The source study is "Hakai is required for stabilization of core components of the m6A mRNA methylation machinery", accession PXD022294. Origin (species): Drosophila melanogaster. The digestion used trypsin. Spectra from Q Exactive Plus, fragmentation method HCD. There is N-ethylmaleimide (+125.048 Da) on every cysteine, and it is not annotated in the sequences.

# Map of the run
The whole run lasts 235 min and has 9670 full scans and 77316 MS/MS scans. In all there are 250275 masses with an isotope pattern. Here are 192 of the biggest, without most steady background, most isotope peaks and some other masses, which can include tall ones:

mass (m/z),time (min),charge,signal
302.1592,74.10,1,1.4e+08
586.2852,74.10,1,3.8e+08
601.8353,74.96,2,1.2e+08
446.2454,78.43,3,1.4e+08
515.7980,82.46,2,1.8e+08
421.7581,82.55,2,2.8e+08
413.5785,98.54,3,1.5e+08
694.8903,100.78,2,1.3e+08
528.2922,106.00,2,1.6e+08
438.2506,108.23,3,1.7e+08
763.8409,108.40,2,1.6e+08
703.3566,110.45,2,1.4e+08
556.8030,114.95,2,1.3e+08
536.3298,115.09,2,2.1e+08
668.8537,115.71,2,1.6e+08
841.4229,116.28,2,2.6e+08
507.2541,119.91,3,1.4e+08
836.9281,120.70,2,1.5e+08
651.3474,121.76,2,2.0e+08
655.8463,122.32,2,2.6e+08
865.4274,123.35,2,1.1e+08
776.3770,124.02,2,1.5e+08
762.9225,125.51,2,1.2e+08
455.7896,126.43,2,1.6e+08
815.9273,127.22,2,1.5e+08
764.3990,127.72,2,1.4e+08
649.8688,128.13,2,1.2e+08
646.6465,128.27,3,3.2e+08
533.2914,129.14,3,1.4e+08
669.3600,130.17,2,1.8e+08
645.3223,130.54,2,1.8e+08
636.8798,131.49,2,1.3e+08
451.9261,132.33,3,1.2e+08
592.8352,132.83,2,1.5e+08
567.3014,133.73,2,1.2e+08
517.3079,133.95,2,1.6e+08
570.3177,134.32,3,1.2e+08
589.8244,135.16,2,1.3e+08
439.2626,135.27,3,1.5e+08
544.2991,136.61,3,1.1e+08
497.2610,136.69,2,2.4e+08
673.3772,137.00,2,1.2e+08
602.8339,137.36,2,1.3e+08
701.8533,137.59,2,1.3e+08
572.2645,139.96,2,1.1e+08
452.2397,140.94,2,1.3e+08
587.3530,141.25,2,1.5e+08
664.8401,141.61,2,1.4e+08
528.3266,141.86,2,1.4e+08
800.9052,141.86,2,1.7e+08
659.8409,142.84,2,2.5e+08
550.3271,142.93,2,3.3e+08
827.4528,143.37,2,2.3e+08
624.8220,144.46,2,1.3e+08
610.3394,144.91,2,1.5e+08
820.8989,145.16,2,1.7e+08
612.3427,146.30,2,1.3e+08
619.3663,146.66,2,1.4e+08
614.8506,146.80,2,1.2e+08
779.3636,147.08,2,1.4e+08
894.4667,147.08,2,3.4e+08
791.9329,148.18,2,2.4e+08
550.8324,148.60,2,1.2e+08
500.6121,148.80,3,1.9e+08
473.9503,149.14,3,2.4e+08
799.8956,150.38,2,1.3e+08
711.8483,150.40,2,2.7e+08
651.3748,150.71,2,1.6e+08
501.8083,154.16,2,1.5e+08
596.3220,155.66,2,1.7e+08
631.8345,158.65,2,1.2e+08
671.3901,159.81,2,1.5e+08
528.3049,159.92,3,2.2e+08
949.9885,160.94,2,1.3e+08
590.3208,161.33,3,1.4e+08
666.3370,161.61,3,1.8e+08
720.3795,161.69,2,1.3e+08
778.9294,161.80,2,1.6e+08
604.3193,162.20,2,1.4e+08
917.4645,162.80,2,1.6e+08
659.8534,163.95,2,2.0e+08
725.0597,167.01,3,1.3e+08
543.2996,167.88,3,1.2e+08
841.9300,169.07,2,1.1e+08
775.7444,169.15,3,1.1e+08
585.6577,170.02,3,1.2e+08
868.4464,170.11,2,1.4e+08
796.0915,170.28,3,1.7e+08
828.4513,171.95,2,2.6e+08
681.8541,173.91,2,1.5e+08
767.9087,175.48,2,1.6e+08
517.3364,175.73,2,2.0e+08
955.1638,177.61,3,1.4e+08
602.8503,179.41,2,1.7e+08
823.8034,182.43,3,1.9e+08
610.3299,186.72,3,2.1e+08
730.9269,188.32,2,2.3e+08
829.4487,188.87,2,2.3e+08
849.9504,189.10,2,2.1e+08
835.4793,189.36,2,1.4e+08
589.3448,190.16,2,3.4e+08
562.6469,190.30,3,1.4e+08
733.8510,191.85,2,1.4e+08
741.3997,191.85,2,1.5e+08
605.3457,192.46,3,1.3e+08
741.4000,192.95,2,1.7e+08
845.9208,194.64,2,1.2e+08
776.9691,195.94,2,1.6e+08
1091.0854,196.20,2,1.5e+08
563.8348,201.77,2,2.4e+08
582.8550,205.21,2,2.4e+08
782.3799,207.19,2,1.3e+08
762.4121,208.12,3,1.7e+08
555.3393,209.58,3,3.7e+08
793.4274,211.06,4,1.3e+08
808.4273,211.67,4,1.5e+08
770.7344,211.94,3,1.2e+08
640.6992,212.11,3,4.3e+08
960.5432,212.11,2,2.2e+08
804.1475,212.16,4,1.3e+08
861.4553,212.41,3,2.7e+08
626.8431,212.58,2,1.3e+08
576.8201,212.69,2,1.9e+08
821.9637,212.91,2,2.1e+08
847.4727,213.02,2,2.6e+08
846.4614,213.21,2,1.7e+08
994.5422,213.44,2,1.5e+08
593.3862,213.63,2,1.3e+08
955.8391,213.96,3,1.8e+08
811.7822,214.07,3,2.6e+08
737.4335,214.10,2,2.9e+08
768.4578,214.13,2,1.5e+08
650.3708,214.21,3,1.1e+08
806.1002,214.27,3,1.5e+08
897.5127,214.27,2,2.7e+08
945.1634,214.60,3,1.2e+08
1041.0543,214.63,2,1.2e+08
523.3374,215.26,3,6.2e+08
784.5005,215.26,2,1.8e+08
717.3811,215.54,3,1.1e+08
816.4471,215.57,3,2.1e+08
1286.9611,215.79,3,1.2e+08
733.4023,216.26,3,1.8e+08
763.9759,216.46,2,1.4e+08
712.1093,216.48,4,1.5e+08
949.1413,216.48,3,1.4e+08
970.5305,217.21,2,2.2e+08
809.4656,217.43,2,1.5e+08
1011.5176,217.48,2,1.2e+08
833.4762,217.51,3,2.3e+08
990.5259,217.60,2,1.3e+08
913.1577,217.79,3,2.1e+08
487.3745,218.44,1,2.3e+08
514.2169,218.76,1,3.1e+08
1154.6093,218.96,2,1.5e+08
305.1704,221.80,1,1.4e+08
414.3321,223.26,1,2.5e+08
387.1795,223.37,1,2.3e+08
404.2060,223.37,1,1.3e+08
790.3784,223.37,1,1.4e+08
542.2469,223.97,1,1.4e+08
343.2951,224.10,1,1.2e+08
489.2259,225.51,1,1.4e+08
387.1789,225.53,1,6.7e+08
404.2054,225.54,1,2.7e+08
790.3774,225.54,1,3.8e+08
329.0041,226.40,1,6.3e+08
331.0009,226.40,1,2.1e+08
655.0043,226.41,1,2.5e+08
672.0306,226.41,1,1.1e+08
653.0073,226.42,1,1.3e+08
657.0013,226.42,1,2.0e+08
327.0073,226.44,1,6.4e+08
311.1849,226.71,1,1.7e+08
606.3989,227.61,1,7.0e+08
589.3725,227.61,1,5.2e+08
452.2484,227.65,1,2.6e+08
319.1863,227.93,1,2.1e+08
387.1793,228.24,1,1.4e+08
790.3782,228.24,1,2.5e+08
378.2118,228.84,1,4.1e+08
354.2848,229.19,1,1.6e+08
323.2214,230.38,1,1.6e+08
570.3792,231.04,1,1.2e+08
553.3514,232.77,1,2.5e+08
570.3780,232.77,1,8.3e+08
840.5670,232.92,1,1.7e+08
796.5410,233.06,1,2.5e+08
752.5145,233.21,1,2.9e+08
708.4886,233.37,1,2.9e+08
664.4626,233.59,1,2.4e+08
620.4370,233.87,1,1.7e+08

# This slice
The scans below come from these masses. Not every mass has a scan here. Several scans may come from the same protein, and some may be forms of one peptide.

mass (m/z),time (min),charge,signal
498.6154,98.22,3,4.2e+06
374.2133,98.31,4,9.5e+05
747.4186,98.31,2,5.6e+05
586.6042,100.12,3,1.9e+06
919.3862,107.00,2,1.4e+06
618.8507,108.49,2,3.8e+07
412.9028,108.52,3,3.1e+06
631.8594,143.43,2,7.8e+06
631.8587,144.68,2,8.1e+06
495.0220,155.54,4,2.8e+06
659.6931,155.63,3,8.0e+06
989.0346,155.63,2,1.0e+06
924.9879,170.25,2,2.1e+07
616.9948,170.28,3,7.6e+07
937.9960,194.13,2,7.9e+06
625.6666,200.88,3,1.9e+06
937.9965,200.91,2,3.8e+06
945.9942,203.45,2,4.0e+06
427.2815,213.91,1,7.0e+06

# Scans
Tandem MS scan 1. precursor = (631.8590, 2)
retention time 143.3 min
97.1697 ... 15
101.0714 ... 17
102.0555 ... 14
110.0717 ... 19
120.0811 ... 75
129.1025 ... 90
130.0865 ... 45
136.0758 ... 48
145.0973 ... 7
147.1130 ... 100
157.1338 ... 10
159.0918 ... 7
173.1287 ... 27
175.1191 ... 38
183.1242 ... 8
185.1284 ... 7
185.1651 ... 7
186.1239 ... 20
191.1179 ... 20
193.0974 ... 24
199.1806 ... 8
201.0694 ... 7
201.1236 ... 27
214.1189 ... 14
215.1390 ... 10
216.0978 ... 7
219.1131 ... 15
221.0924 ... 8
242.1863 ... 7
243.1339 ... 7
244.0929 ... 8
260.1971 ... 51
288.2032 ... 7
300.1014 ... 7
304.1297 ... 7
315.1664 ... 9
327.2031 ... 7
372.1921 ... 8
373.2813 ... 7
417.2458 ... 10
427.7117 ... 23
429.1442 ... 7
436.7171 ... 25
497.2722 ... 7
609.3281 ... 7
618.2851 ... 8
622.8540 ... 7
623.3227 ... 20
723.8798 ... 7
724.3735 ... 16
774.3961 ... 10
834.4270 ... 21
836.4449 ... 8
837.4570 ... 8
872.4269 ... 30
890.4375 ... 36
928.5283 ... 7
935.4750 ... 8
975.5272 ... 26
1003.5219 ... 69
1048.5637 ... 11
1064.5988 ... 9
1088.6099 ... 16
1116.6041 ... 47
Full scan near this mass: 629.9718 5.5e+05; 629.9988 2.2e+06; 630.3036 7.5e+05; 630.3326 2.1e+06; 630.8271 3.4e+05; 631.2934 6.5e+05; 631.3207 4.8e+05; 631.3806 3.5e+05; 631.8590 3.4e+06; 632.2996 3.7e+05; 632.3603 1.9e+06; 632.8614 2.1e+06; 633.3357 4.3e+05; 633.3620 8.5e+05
Match: [Delta:H(2)C(2)]-RYENLTSIIK (prob. 0.35)
Identified fragments: 147.1130 [y1], 260.1971 [y2], 373.2813 [y3], 183.1242 [b1], 890.4375 [b7], 1003.5219 [b8], 1116.6041 [b9], 129.1025 [y1-H2O], 130.0865 [y1-NH3], 242.1863 [y2-H2O], 872.4269 [b7-H2O], 436.7171 [b7-H2O^2], 975.5272 [a8], 1088.6099 [a9], 622.8540 [precursor-H2O^2], 102.0555 [Imm-E], 136.0758 [Imm-Y]

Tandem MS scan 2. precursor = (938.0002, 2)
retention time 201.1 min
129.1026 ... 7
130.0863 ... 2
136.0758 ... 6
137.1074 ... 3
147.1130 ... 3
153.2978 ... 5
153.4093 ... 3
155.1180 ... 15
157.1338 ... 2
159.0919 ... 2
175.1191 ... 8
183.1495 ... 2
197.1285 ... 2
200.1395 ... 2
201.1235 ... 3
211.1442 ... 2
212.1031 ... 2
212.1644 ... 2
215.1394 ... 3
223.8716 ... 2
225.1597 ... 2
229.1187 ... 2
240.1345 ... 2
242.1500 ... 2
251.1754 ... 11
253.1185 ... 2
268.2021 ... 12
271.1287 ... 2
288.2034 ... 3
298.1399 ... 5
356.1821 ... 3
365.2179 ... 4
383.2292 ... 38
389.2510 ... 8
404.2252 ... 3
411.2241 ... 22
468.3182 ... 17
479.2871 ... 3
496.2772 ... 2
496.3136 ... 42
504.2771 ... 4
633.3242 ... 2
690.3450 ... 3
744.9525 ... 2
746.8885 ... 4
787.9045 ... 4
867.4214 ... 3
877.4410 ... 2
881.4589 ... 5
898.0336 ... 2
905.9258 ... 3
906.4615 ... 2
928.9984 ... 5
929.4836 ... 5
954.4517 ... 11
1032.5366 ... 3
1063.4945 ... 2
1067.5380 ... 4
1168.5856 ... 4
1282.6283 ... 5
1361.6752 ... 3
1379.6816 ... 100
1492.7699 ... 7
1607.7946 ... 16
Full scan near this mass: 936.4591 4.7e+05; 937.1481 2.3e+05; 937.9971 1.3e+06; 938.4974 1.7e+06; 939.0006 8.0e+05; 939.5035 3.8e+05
Match: [Delta:H(2)C(2)]-IKDIPNTLSSFEDLTR (prob. 0.80)
Identified fragments: 175.1191 [y1], 389.2510 [y3], 504.2771 [y4], 633.3242 [y5], 867.4214 [y7], 954.4517 [y8], 1067.5380 [y9], 1168.5856 [y10], 1282.6283 [y11], 1379.6816 [y12], 690.3450 [y12^2], 1492.7699 [y13], 746.8885 [y13^2], 1607.7946 [y14], 268.2021 [b2], 383.2292 [b3], 496.3136 [b4], 1361.6752 [y12-H2O], 251.1754 [b2-NH3], 365.2179 [b3-H2O], 479.2871 [b4-NH3], 496.2772 [b9-NH3^2], 468.3182 [a4], 928.9984 [precursor-H2O^2], 929.4836 [precursor-NH3^2], 183.1495 [internal IP-CO], 197.1285 [internal TL-H2O], 201.1235 [internal LS], 211.1442 [internal IP], 212.1031 [internal PN], 215.1394 [internal TL], 229.1187 [internal DI]

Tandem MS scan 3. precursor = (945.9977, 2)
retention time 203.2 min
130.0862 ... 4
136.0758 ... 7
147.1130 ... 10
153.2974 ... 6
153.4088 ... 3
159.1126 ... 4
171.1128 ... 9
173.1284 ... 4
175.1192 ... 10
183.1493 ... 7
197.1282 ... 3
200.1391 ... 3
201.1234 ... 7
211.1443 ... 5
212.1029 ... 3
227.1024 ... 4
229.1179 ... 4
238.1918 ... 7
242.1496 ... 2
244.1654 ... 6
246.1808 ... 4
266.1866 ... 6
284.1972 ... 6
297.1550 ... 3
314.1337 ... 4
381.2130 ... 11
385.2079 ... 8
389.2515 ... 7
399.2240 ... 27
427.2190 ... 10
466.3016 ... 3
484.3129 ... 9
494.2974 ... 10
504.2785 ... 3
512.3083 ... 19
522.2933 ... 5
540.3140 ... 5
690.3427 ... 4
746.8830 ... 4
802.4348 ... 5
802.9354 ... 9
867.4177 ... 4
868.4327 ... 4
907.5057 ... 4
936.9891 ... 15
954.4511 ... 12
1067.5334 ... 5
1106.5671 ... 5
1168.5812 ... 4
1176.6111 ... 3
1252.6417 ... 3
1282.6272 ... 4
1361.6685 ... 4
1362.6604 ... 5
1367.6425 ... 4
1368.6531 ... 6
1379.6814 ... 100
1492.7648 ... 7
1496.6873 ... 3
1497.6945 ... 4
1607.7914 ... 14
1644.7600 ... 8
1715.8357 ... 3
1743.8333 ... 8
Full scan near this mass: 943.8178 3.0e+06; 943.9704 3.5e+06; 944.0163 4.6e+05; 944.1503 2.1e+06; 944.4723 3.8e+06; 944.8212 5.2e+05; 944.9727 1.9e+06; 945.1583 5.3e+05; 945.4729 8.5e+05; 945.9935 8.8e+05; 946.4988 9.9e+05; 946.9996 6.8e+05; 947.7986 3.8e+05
Match: [Acetyl]-IKDIPNTLSSFEDLTR (prob. 0.85)
Identified fragments: 175.1192 [y1], 389.2515 [y3], 504.2785 [y4], 867.4177 [y7], 954.4511 [y8], 1067.5334 [y9], 1168.5812 [y10], 1282.6272 [y11], 1379.6814 [y12], 690.3427 [y12^2], 1492.7648 [y13], 746.8830 [y13^2], 1607.7914 [y14], 284.1972 [b2], 399.2240 [b3], 512.3083 [b4], 1361.6685 [y12-H2O], 1362.6604 [y12-NH3], 266.1866 [b2-H2O], 381.2130 [b3-H2O], 494.2974 [b4-H2O], 484.3129 [a4], 936.9891 [precursor-H2O^2], 173.1284 [internal LS-CO], 183.1493 [internal IP-CO], 201.1234 [internal LS], 211.1443 [internal IP], 212.1029 [internal PN], 229.1179 [internal DI]

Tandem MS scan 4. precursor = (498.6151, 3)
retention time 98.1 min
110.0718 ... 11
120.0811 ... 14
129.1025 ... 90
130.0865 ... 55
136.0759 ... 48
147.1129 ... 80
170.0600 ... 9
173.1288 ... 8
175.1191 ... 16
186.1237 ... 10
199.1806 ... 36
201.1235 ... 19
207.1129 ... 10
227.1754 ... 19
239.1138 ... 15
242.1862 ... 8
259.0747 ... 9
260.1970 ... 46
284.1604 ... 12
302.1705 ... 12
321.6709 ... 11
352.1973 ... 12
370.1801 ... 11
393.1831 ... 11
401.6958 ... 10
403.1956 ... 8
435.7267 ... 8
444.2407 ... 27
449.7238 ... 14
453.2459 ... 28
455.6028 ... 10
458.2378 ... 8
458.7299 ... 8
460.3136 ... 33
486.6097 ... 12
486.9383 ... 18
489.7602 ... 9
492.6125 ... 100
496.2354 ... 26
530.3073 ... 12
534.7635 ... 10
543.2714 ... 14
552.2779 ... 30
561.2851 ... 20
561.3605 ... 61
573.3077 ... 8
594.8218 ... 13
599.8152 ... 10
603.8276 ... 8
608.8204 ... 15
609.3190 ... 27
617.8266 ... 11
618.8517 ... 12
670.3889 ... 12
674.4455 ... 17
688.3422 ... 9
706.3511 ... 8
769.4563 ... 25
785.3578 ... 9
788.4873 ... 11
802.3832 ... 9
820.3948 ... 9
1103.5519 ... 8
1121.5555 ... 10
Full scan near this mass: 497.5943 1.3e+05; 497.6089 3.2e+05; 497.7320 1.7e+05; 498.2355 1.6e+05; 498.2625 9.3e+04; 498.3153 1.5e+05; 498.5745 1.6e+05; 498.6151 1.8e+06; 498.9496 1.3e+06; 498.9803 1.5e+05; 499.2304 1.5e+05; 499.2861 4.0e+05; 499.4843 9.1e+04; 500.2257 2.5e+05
Match: EKRYENLTSIIK (prob. 0.99)
Identified fragments: 147.1129 [y1], 260.1970 [y2], 460.3136 [y4], 561.3605 [y5], 674.4455 [y6], 788.4873 [y7], 618.8517 [y10^2], 455.6028 [y11^3], 706.3511 [b5], 820.3948 [b6], 1121.5555 [b9], 561.2851 [b9^2], 617.8266 [b10^2], 129.1025 [y1-H2O], 130.0865 [y1-NH3], 242.1862 [y2-H2O], 688.3422 [b5-H2O], 802.3832 [b6-H2O], 401.6958 [b6-H2O^2], 458.2378 [b7-H2O^2], 458.7299 [b7-NH3^2], 1103.5519 [b9-H2O], 552.2779 [b9-H2O^2], 608.8204 [b10-H2O^2], 492.6125 [precursor-H2O^3], 173.1288 [internal SI-CO], 199.1806 [internal II-CO], 201.1235 [internal SI], 227.1754 [internal II], 284.1604 [internal LTS-H2O], 302.1705 [internal LTS], 136.0759 [Imm-Y]

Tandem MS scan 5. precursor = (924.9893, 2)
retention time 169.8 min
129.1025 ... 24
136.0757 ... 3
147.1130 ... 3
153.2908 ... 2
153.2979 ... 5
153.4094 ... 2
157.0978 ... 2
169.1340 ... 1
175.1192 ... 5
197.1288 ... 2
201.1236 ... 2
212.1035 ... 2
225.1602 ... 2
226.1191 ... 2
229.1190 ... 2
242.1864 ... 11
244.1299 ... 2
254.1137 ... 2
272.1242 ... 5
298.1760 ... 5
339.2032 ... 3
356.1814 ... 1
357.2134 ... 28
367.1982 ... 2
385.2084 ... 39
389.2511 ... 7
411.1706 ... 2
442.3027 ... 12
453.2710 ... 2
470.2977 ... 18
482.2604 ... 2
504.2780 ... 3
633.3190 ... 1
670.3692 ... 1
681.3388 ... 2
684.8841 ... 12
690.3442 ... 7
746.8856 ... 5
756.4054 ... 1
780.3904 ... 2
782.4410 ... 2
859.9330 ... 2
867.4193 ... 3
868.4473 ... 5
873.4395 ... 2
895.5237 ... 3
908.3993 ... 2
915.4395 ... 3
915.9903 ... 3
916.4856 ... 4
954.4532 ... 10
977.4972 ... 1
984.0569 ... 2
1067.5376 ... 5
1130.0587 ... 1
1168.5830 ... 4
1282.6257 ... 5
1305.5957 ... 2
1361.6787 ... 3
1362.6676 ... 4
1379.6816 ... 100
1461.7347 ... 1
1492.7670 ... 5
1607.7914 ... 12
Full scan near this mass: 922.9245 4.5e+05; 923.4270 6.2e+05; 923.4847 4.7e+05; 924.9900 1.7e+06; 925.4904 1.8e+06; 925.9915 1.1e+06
Relative to scan 3, this peptide measures about 42.02 Da lighter. Shared peaks include that scan's y9, y10, y11, y12, y12^2, y13, y13^2 and y14. Shifted by that mass: that scan's b2 to 242.1864, b3 to 357.2134, b4 to 470.2977.
Match: IKDIPNTLSSFEDLTR (prob. 0.99)
Identified fragments: 175.1192 [y1], 389.2511 [y3], 504.2780 [y4], 633.3190 [y5], 780.3904 [y6], 867.4193 [y7], 954.4532 [y8], 1067.5376 [y9], 1168.5830 [y10], 1282.6257 [y11], 1379.6816 [y12], 690.3442 [y12^2], 1492.7670 [y13], 746.8856 [y13^2], 1607.7914 [y14], 868.4473 [y15^2], 242.1864 [b2], 357.2134 [b3], 470.2977 [b4], 782.4410 [b7], 895.5237 [b8], 1361.6787 [y12-H2O], 681.3388 [y12-H2O^2], 859.9330 [y15-NH3^2], 225.1602 [b2-NH3], 339.2032 [b3-H2O], 453.2710 [b4-NH3], 442.3027 [a4], 915.9903 [precursor-H2O^2], 201.1236 [internal LS], 212.1035 [internal PN], 229.1190 [internal DI], 244.1299 [internal KD], 916.4856 [precursor-H2O^2+i]

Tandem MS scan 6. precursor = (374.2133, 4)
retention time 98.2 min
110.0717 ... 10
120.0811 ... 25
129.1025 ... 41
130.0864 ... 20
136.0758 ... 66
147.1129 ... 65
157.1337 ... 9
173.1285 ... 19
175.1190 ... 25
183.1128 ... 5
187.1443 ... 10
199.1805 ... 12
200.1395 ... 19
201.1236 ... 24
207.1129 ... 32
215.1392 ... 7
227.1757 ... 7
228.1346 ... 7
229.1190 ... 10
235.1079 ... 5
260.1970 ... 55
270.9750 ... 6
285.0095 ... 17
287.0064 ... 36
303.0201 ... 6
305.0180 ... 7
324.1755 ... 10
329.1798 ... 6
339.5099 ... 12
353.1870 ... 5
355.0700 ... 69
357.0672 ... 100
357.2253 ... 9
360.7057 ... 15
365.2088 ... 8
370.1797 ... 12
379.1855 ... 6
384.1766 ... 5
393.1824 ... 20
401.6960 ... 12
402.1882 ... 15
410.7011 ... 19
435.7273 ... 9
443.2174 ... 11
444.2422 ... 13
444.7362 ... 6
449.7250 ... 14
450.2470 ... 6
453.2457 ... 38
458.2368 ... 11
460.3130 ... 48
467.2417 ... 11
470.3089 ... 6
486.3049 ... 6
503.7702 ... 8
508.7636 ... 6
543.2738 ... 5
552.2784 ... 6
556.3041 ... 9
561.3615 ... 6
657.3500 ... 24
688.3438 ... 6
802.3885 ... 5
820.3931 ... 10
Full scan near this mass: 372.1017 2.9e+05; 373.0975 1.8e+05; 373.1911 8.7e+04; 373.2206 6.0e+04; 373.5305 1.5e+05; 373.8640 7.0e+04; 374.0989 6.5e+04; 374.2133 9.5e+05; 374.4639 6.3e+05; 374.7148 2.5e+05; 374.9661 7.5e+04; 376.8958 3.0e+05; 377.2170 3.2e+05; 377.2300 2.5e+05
Same neutral mass as scan 4, at another charge and at about the same time. The peaks in common include that scan's b6, y1, y2, y4 and y5.
Match: EKRYENLTSIIK (prob. 0.99)
Identified fragments: 147.1129 [y1], 260.1970 [y2], 187.1443 [y3^2], 460.3130 [y4], 561.3615 [y5], 820.3931 [b6], 410.7011 [b6^2], 467.2417 [b7^2], 129.1025 [y1-H2O], 130.0864 [y1-NH3], 688.3438 [b5-H2O], 802.3885 [b6-H2O], 401.6960 [b6-H2O^2], 402.1882 [b6-NH3^2], 458.2368 [b7-H2O^2], 508.7636 [b8-H2O^2], 552.2784 [b9-H2O^2], 329.1798 [internal NLT], 136.0758 [Imm-Y]

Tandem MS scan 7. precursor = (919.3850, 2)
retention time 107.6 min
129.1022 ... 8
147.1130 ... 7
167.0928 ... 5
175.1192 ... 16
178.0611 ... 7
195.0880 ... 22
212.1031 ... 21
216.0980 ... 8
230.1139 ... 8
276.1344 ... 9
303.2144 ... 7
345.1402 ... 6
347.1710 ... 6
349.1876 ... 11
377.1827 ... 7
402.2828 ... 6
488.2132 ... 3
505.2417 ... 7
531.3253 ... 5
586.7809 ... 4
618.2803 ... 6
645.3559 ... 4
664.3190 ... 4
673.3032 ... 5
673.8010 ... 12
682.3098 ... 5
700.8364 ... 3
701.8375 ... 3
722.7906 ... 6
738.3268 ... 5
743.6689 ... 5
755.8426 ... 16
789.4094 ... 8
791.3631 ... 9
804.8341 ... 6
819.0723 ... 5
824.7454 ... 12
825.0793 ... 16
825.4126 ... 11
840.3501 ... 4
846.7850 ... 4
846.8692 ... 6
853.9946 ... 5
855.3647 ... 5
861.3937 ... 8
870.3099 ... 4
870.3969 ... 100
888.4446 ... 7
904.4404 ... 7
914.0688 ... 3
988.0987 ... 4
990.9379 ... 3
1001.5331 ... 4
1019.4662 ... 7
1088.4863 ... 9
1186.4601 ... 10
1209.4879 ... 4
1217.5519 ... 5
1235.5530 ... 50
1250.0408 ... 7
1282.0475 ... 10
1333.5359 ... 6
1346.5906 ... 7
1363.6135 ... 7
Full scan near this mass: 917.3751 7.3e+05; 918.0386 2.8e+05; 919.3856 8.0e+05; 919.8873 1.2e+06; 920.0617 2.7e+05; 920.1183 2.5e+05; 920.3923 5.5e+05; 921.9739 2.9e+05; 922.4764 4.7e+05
Match: ASAFQFS[Phospho]DDEEEVKR (prob. 0.99)
Identified fragments: 175.1192 [y1], 303.2144 [y2], 402.2828 [y3], 531.3253 [y4], 789.4094 [y6], 904.4404 [y7], 1019.4662 [y8], 1186.4601 [y9], 1333.5359 [y10], 804.8341 [y12^2], 840.3501 [y13^2], 230.1139 [b3], 377.1827 [b4], 505.2417 [b5], 1088.4863 [y9-H3PO4], 1235.5530 [y10-H3PO4], 618.2803 [y10-H3PO4^2], 1363.6135 [y11-H3PO4], 682.3098 [y11-H3PO4^2], 722.7906 [y11-NH3^2], 755.8426 [y12-H3PO4^2], 791.3631 [y13-H3PO4^2], 212.1031 [b3-H2O], 488.2132 [b5-NH3], 349.1876 [a4], 870.3969 [precursor-H3PO4^2], 276.1344 [internal FQ], 347.1710 [internal AFQ]

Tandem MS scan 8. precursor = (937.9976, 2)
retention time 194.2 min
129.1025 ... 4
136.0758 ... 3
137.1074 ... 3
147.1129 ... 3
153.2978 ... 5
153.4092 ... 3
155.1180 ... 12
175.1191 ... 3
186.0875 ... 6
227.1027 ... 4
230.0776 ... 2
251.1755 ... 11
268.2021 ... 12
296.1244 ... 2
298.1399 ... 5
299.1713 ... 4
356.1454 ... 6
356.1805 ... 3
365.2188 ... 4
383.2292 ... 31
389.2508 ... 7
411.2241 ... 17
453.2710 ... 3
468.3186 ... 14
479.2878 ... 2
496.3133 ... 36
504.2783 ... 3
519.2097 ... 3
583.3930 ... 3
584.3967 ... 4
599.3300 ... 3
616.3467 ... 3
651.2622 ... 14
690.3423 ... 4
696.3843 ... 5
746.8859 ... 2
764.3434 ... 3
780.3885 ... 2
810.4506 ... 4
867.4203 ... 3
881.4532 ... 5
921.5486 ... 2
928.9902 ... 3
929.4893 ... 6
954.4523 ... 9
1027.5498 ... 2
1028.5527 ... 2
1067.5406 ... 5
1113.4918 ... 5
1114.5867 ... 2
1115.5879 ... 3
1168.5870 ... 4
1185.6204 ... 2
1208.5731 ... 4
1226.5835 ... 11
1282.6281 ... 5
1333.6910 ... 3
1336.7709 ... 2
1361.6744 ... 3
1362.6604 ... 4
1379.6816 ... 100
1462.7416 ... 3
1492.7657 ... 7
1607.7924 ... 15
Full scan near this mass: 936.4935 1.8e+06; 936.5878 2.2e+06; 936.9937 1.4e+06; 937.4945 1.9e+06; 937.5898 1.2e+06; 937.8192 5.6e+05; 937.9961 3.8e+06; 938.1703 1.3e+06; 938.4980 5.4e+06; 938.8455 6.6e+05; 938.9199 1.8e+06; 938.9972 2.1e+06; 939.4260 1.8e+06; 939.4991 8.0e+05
Against scan 5, the neutral mass is about 26.02 Da heavier. Shared peaks include that scan's y9, y10, y11, y12, y12^2, y13, y13^2 and y14. Moved by the same mass: that scan's b2 to 268.2021, b3 to 383.2292, b4 to 496.3133, b8 to 921.5486.
Match: [Delta:H(2)C(2)]-IKDIPNTLSSFEDLTR (prob. 0.80)
Identified fragments: 175.1191 [y1], 389.2508 [y3], 504.2783 [y4], 780.3885 [y6], 867.4203 [y7], 954.4523 [y8], 1067.5406 [y9], 1168.5870 [y10], 1282.6281 [y11], 1379.6816 [y12], 690.3423 [y12^2], 1492.7657 [y13], 746.8859 [y13^2], 1607.7924 [y14], 268.2021 [b2], 383.2292 [b3], 496.3133 [b4], 921.5486 [b8], 1361.6744 [y12-H2O], 1362.6604 [y12-NH3], 251.1755 [b2-NH3], 365.2188 [b3-H2O], 479.2878 [b4-NH3], 468.3186 [a4], 928.9902 [precursor-H2O^2], 929.4893 [precursor-NH3^2]

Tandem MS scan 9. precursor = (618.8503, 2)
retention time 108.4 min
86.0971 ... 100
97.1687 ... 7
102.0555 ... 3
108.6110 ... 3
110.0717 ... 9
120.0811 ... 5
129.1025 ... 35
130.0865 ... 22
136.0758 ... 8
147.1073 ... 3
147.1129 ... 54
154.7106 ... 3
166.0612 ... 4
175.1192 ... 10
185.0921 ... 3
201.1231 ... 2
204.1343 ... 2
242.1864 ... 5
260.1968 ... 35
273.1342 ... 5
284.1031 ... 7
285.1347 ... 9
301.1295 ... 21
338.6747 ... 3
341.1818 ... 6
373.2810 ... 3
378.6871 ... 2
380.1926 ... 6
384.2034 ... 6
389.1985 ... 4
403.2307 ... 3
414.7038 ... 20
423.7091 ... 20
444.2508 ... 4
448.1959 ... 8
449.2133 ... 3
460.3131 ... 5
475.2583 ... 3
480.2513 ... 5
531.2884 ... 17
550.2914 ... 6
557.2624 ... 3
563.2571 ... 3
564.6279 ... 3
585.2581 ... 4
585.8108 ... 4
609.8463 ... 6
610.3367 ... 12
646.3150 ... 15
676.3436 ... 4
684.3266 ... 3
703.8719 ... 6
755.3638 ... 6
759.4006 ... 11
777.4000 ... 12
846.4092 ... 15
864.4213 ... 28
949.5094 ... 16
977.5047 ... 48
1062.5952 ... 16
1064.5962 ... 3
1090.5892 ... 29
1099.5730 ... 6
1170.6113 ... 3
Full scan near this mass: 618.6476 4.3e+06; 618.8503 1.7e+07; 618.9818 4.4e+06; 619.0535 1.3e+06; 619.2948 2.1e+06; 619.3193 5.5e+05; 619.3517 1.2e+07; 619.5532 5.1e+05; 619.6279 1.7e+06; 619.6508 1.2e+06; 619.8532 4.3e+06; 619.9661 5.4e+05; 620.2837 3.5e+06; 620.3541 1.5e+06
Compared with scan 4, the neutral mass is about 257.14 Da lighter. Shared peaks include that scan's y1, y2 and y4. Moved by the same mass: scan 4's b5 to 449.2133 (b3 here), b6 to 563.2571 (b4 here), b9 to 864.4213 (b7 here).
Match: RYENLTSIIK (prob. 0.99)
Identified fragments: 147.1129 [y1], 260.1968 [y2], 373.2810 [y3], 460.3131 [y4], 449.2133 [b3], 563.2571 [b4], 676.3436 [b5], 338.6747 [b5^2], 389.1985 [b6^2], 864.4213 [b7], 977.5047 [b8], 1090.5892 [b9], 129.1025 [y1-H2O], 130.0865 [y1-NH3], 242.1864 [y2-H2O], 380.1926 [b6-H2O^2], 846.4092 [b7-H2O], 423.7091 [b7-H2O^2], 480.2513 [b8-H2O^2], 949.5094 [a8], 1062.5952 [a9], 609.8463 [precursor-H2O^2], 610.3367 [precursor-NH3^2], 201.1231 [internal SI], 86.0971 [Imm-L/I], 102.0555 [Imm-E], 136.0758 [Imm-Y]

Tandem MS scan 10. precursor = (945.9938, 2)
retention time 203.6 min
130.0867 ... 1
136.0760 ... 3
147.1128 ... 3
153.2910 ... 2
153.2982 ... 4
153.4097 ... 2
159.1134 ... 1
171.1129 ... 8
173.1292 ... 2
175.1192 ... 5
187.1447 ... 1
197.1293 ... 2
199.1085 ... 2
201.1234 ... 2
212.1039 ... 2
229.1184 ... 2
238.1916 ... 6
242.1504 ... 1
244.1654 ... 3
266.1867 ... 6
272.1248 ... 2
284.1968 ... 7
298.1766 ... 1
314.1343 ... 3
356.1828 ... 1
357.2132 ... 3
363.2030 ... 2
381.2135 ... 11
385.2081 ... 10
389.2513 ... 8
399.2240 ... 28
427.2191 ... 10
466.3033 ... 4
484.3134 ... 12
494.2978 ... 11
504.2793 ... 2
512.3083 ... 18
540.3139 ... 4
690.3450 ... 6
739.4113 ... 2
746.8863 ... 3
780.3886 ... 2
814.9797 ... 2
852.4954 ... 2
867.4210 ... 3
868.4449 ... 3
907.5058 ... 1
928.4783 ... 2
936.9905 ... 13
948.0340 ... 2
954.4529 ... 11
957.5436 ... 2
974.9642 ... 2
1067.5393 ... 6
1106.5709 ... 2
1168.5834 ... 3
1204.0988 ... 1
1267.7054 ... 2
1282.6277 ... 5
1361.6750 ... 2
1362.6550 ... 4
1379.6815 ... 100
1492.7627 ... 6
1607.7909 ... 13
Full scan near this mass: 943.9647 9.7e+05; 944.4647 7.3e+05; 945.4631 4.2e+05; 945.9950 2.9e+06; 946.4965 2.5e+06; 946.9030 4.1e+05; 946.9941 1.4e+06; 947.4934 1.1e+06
Same precursor as scan 3 and at about the same time. The peaks in common include that scan's y9, y10, y11, y12, y12^2, y13, y13^2 and y14.
Match: [Acetyl]-IKDIPNTLSSFEDLTR (prob. 0.85)
Identified fragments: 175.1192 [y1], 389.2513 [y3], 504.2793 [y4], 780.3886 [y6], 867.4210 [y7], 954.4529 [y8], 1067.5393 [y9], 1168.5834 [y10], 1282.6277 [y11], 1379.6815 [y12], 690.3450 [y12^2], 1492.7627 [y13], 746.8863 [y13^2], 1607.7909 [y14], 868.4449 [y15^2], 284.1968 [b2], 399.2240 [b3], 512.3083 [b4], 1361.6750 [y12-H2O], 1362.6550 [y12-NH3], 266.1867 [b2-H2O], 381.2135 [b3-H2O], 494.2978 [b4-H2O], 484.3134 [a4], 936.9905 [precursor-H2O^2], 173.1292 [internal LS-CO], 201.1234 [internal LS], 212.1039 [internal PN], 229.1184 [internal DI], 357.2132 [internal KDI]

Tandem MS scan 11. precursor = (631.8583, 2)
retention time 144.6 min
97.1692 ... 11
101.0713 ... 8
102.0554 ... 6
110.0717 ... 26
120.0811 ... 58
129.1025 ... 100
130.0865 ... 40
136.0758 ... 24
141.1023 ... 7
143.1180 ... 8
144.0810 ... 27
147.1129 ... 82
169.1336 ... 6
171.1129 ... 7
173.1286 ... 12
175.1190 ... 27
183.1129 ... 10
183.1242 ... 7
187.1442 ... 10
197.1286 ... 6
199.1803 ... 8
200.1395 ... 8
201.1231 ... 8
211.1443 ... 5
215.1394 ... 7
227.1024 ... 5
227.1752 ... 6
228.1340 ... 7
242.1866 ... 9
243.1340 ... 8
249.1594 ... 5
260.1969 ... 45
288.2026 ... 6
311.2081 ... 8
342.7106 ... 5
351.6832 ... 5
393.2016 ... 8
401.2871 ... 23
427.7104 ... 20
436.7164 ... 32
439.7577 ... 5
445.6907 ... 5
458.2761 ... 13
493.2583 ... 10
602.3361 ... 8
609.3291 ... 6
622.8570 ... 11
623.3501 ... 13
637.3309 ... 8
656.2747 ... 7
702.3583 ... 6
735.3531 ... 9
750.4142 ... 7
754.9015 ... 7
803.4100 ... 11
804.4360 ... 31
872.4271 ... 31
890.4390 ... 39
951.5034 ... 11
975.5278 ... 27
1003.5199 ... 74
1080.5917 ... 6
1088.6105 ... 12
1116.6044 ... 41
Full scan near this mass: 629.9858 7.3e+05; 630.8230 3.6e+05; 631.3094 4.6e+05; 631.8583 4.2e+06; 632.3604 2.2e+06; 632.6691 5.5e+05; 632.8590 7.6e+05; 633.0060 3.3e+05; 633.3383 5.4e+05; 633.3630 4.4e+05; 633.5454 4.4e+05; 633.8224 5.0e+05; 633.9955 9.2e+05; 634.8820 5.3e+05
Against scan 9, this peptide measures about 26.02 Da heavier. Recurring here: scan 9's y1 and y2. Moved by the same mass, divided by the ion's charge: scan 9's b5 to 702.3583, b5^2 to 351.6832, b7 to 890.4390, b8 to 1003.5199, b9 to 1116.6044.
Match: [Delta:H(2)C(2)]-RYENLTSIIK (prob. 0.80)
Identified fragments: 147.1129 [y1], 260.1969 [y2], 1080.5917 [y9], 183.1242 [b1], 702.3583 [b5], 351.6832 [b5^2], 803.4100 [b6], 890.4390 [b7], 1003.5199 [b8], 1116.6044 [b9], 129.1025 [y1-H2O], 130.0865 [y1-NH3], 242.1866 [y2-H2O], 393.2016 [b6-H2O^2], 872.4271 [b7-H2O], 436.7164 [b7-H2O^2], 493.2583 [b8-H2O^2], 975.5278 [a8], 1088.6105 [a9], 622.8570 [precursor-H2O^2], 623.3501 [precursor-NH3^2], 173.1286 [internal SI-CO], 183.1129 [internal SI-H2O], 187.1442 [internal LT-CO], 197.1286 [internal LT-H2O], 199.1803 [internal II-CO], 200.1395 [internal NL-CO], 201.1231 [internal SI], 215.1394 [internal LT], 227.1752 [internal II], 228.1340 [internal NL], 102.0554 [Imm-E], 136.0758 [Imm-Y]

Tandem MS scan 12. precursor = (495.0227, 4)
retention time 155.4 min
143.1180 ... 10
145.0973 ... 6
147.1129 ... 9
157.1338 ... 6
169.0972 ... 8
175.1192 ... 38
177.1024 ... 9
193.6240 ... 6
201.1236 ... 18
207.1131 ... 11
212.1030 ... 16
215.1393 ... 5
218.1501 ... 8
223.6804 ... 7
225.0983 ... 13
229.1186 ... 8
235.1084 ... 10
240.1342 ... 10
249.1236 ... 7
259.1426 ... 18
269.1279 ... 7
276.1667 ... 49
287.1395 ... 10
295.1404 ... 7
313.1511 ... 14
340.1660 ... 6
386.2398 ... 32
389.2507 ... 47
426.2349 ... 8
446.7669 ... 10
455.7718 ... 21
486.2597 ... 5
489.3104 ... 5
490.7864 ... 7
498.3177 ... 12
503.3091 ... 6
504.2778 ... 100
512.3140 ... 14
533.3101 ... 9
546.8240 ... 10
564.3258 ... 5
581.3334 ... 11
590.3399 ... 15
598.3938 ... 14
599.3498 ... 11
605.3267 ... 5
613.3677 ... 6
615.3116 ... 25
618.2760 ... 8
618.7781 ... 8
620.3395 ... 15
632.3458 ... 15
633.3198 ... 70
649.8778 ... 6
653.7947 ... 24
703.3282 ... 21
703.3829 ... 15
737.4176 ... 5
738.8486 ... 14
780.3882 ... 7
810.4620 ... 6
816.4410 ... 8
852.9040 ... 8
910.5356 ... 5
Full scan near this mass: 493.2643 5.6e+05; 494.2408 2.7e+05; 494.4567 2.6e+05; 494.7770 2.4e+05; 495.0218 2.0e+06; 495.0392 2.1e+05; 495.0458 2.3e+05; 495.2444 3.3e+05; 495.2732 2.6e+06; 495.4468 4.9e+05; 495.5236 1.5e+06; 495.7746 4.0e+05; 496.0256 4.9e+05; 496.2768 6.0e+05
Against scan 5, the neutral mass is about 128.10 Da heavier. The peaks in common include scan 5's y1, y3, y4, y5 and y6. Moved by the same mass: that scan's b4 to 598.3938 (b5 here), b7 to 910.5356 (b8 here).
Match: KIKDIPNTLSSFEDLTR (prob. 0.99)
Identified fragments: 175.1192 [y1], 276.1667 [y2], 389.2507 [y3], 504.2778 [y4], 633.3198 [y5], 780.3882 [y6], 598.3938 [b5], 910.5356 [b8], 455.7718 [b8^2], 512.3140 [b9^2], 599.3498 [b11^2], 259.1426 [y2-NH3], 615.3116 [y5-H2O], 446.7669 [b8-H2O^2], 503.3091 [b9-H2O^2], 546.8240 [b10-H2O^2], 590.3399 [b11-H2O^2], 201.1236 [internal LS], 207.1131 [internal SF-CO], 212.1030 [internal PN], 215.1393 [internal TL], 229.1186 [internal DI], 235.1084 [internal SF], 295.1404 [internal PNT-H2O], 313.1511 [internal PNT], 426.2349 [internal IPNT]

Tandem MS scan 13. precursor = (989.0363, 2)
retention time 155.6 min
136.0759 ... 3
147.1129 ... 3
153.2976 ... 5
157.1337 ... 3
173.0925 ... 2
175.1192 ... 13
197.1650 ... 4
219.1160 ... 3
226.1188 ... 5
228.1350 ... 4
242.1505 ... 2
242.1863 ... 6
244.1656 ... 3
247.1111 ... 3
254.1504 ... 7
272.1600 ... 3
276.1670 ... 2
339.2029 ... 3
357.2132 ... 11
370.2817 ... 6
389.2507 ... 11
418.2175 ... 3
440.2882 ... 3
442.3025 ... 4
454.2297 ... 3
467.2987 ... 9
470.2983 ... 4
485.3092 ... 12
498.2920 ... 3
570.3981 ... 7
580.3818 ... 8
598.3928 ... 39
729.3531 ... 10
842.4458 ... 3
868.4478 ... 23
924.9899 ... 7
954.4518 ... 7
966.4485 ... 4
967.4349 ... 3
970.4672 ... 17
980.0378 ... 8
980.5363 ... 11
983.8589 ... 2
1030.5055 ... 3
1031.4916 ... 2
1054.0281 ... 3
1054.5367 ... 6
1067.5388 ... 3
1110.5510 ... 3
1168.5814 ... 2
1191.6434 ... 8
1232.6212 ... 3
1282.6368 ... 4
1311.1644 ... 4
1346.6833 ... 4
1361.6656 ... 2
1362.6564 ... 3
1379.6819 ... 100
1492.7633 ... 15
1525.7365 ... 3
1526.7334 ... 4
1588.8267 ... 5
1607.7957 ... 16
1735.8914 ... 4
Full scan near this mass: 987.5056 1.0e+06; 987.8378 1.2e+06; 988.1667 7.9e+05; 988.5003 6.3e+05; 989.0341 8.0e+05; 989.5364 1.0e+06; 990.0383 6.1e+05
The same neutral mass as scan 12, in a different charge state and at about the same time. Recurring here: that scan's b5, y1, y2 and y3.
Match: KIKDIPNTLSSFEDLTR (prob. 0.99)
Identified fragments: 175.1192 [y1], 276.1670 [y2], 389.2507 [y3], 954.4518 [y8], 1067.5388 [y9], 1168.5814 [y10], 1282.6368 [y11], 1379.6819 [y12], 1492.7633 [y13], 1607.7957 [y14], 1735.8914 [y15], 868.4478 [y15^2], 924.9899 [y16^2], 242.1863 [b2], 370.2817 [b3], 485.3092 [b4], 598.3928 [b5], 1588.8267 [b14], 1361.6656 [y12-H2O], 1362.6564 [y12-NH3], 467.2987 [b4-H2O], 580.3818 [b5-H2O], 842.4458 [b15-H2O^2], 570.3981 [a5], 980.0378 [precursor-H2O^2], 357.2132 [internal IKD], 470.2983 [internal IKDI], 980.5363 [precursor-H2O^2+i]

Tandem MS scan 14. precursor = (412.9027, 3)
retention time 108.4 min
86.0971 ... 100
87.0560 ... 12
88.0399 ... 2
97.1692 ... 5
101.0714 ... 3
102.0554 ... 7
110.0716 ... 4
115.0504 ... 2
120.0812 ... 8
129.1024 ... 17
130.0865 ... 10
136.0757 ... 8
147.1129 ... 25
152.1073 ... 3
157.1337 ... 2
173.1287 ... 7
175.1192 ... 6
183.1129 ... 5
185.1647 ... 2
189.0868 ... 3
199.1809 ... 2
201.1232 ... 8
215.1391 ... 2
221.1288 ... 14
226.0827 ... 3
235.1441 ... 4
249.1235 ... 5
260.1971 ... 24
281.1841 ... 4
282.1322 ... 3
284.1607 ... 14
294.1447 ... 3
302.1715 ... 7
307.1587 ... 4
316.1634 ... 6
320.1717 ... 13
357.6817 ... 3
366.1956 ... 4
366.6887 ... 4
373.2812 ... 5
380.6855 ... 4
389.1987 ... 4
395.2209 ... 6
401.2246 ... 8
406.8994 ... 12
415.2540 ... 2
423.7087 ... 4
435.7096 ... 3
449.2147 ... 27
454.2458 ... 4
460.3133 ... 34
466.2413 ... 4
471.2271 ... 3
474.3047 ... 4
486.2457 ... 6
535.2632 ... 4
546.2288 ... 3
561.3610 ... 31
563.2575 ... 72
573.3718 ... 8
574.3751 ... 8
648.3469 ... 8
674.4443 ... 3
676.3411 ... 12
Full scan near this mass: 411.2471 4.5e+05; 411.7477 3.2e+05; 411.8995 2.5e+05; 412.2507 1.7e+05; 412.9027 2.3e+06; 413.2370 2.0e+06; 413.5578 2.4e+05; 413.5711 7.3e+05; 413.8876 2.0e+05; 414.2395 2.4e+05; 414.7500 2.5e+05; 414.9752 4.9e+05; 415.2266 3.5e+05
The same neutral mass as scan 9, in a different charge state and at about the same time. The peaks in common include that scan's b3, b4, b5, b6^2, y1, y2, y3 and y4.
Match: RYENLTSIIK (prob. 0.99)
Identified fragments: 147.1129 [y1], 260.1971 [y2], 373.2812 [y3], 460.3133 [y4], 561.3610 [y5], 281.1841 [y5^2], 674.4443 [y6], 320.1717 [b2], 449.2147 [b3], 563.2575 [b4], 282.1322 [b4^2], 676.3411 [b5], 389.1987 [b6^2], 129.1024 [y1-H2O], 130.0865 [y1-NH3], 546.2288 [b4-NH3], 380.6855 [b6-NH3^2], 423.7087 [b7-H2O^2], 535.2632 [a4], 648.3469 [a5], 406.8994 [precursor-H2O^3], 173.1287 [internal SI-CO], 183.1129 [internal SI-H2O], 189.0868 [internal TS], 201.1232 [internal SI], 215.1391 [internal LT], 284.1607 [internal LTS-H2O], 302.1715 [internal LTS], 415.2540 [internal LTSI], 86.0971 [Imm-L/I], 87.0560 [Imm-N], 102.0554 [Imm-E], 136.0757 [Imm-Y]

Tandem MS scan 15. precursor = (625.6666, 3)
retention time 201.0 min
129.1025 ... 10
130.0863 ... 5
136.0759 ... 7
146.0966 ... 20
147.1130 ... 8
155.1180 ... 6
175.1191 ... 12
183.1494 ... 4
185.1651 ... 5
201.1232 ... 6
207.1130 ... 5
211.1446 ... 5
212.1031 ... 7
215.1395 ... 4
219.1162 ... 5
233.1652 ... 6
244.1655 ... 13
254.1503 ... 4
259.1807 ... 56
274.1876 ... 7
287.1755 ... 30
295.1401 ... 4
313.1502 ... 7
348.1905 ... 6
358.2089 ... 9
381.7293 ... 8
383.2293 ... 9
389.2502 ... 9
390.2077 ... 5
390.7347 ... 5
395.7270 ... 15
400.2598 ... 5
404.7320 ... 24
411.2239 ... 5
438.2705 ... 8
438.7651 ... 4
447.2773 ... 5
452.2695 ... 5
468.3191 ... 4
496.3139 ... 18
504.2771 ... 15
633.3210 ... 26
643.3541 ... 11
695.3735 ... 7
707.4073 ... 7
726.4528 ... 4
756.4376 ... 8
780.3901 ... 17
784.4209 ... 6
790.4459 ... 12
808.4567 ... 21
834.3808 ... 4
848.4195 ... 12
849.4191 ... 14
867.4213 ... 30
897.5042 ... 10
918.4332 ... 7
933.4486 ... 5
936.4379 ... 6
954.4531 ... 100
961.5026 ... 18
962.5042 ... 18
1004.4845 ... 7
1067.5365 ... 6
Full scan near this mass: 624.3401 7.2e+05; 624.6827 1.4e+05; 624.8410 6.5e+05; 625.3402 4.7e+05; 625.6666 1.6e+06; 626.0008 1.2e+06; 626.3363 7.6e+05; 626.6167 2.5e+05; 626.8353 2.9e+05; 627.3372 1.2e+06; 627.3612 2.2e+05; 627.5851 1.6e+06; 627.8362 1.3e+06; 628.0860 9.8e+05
Compared with scan 5, this peptide measures about 26.01 Da heavier. Shared peaks include scan 5's y1, y3, y4, y5, y6, y7, y8 and y9. Moved by the same mass: that scan's b3 to 383.2293, b4 to 496.3139, b7 to 808.4567.
Match: [Delta:H(2)C(2)]-IKDIPNTLSSFEDLTR (prob. 0.85)
Identified fragments: 175.1191 [y1], 389.2502 [y3], 504.2771 [y4], 633.3210 [y5], 780.3901 [y6], 867.4213 [y7], 954.4531 [y8], 1067.5365 [y9], 383.2293 [b3], 496.3139 [b4], 707.4073 [b6], 808.4567 [b7], 404.7320 [b7^2], 936.4379 [y8-H2O], 790.4459 [b7-H2O], 395.7270 [b7-H2O^2], 452.2695 [b8-H2O^2], 468.3191 [a4], 183.1494 [internal IP-CO], 201.1232 [internal LS], 211.1446 [internal IP], 212.1031 [internal PN], 215.1395 [internal TL], 295.1401 [internal PNT-H2O], 313.1502 [internal PNT]

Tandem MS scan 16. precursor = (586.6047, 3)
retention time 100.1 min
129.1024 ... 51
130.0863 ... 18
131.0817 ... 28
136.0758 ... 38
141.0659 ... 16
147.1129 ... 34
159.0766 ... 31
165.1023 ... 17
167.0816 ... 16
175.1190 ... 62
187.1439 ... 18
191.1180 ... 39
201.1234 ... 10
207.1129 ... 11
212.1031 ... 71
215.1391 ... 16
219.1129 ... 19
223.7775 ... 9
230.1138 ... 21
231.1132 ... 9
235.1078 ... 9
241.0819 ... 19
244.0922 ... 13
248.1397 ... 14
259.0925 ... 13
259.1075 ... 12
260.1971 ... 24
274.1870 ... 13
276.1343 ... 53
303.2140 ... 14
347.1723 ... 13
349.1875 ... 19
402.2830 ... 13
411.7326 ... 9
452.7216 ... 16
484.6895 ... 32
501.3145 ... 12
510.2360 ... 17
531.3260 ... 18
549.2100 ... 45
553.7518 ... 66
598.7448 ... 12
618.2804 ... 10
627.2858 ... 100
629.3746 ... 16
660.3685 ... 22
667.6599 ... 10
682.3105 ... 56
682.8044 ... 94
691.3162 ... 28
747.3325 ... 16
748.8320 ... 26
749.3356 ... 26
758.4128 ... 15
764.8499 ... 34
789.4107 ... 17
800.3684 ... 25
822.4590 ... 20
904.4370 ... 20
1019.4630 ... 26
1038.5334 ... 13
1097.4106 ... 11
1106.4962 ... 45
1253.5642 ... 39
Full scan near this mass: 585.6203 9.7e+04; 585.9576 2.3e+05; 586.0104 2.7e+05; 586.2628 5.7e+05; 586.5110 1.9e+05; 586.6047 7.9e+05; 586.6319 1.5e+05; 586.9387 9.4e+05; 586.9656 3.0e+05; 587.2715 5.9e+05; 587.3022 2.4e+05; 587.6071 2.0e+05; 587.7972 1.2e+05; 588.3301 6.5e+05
Against scan 7, this peptide measures about 79.96 Da lighter. The peaks in common include that scan's b3, y1, y2, y3, y4, y6, y7 and y8. Shifted by that mass, divided by the ion's charge: that scan's y9 to 1106.4962, y10 to 1253.5642, y12^2 to 764.8499, y13^2 to 800.3684.
Match: ASAFQFSDDEEEVKR (prob. 0.99)
Identified fragments: 175.1190 [y1], 303.2140 [y2], 402.2830 [y3], 531.3260 [y4], 660.3685 [y5], 789.4107 [y6], 904.4370 [y7], 452.7216 [y7^2], 1019.4630 [y8], 510.2360 [y8^2], 1106.4962 [y9], 553.7518 [y9^2], 1253.5642 [y10], 627.2858 [y10^2], 691.3162 [y11^2], 764.8499 [y12^2], 800.3684 [y13^2], 159.0766 [b2], 230.1138 [b3], 618.2804 [y10-H2O^2], 682.3105 [y11-H2O^2], 682.8044 [y11-NH3^2], 141.0659 [b2-H2O], 212.1031 [b3-H2O], 131.0817 [a2], 191.1180 [internal AF-CO], 207.1129 [internal FS-CO], 219.1129 [internal AF], 235.1078 [internal FS], 241.0819 [internal EE-H2O], 248.1397 [internal FQ-CO], 259.0925 [internal EE], 276.1343 [internal FQ], 347.1723 [internal AFQ]
Likely interfering peptide: HRDEEADDEVEEEEQNIVR, charge 4, m/z 586.01; its peaks: 274.1870 [y2], 501.3145 [y4], 629.3746 [y5], 758.4128 [y6], 1097.4106 [b9]

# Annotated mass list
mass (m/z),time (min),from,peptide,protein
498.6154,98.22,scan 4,EKRYENLTSIIK,eIF3c
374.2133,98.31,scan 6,EKRYENLTSIIK,eIF3c
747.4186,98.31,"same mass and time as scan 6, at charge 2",EKRYENLTSIIK,eIF3c
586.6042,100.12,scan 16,ASAFQFSDDEEEVKR,eIF3c
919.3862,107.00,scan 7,ASAFQFS[Phospho]DDEEEVKR,eIF3c
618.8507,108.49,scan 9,RYENLTSIIK,eIF3c
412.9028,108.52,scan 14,RYENLTSIIK,eIF3c
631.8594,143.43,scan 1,[Delta:H(2)C(2)]-RYENLTSIIK (only a guess),"eIF3c, if the peptide is right"
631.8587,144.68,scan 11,[Delta:H(2)C(2)]-RYENLTSIIK (uncertain),"eIF3c, if the peptide is right"
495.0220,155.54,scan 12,KIKDIPNTLSSFEDLTR,eIF3c
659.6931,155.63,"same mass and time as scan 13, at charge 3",KIKDIPNTLSSFEDLTR,eIF3c
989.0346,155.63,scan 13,KIKDIPNTLSSFEDLTR,eIF3c
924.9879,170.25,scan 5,IKDIPNTLSSFEDLTR,eIF3c
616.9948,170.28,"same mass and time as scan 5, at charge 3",IKDIPNTLSSFEDLTR,eIF3c
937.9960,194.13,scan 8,[Delta:H(2)C(2)]-IKDIPNTLSSFEDLTR (uncertain),"eIF3c, if the peptide is right"
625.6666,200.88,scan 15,[Delta:H(2)C(2)]-IKDIPNTLSSFEDLTR,eIF3c
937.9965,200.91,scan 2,[Delta:H(2)C(2)]-IKDIPNTLSSFEDLTR (uncertain),"eIF3c, if the peptide is right"
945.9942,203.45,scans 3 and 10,[Acetyl]-IKDIPNTLSSFEDLTR,eIF3c
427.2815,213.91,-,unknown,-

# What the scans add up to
- Scans 3, 4, 5, 6, 7, 9, 10, 12, 13, 14, 15 and 16: 5 peptides of Eukaryotic translation initiation factor 3 subunit C (eIF3c, A1ZAX1). These scans cover residues 28-42, 49-60 and 67-83 of its 910 residues. Scans 1, 2, 8 and 11 may belong here too.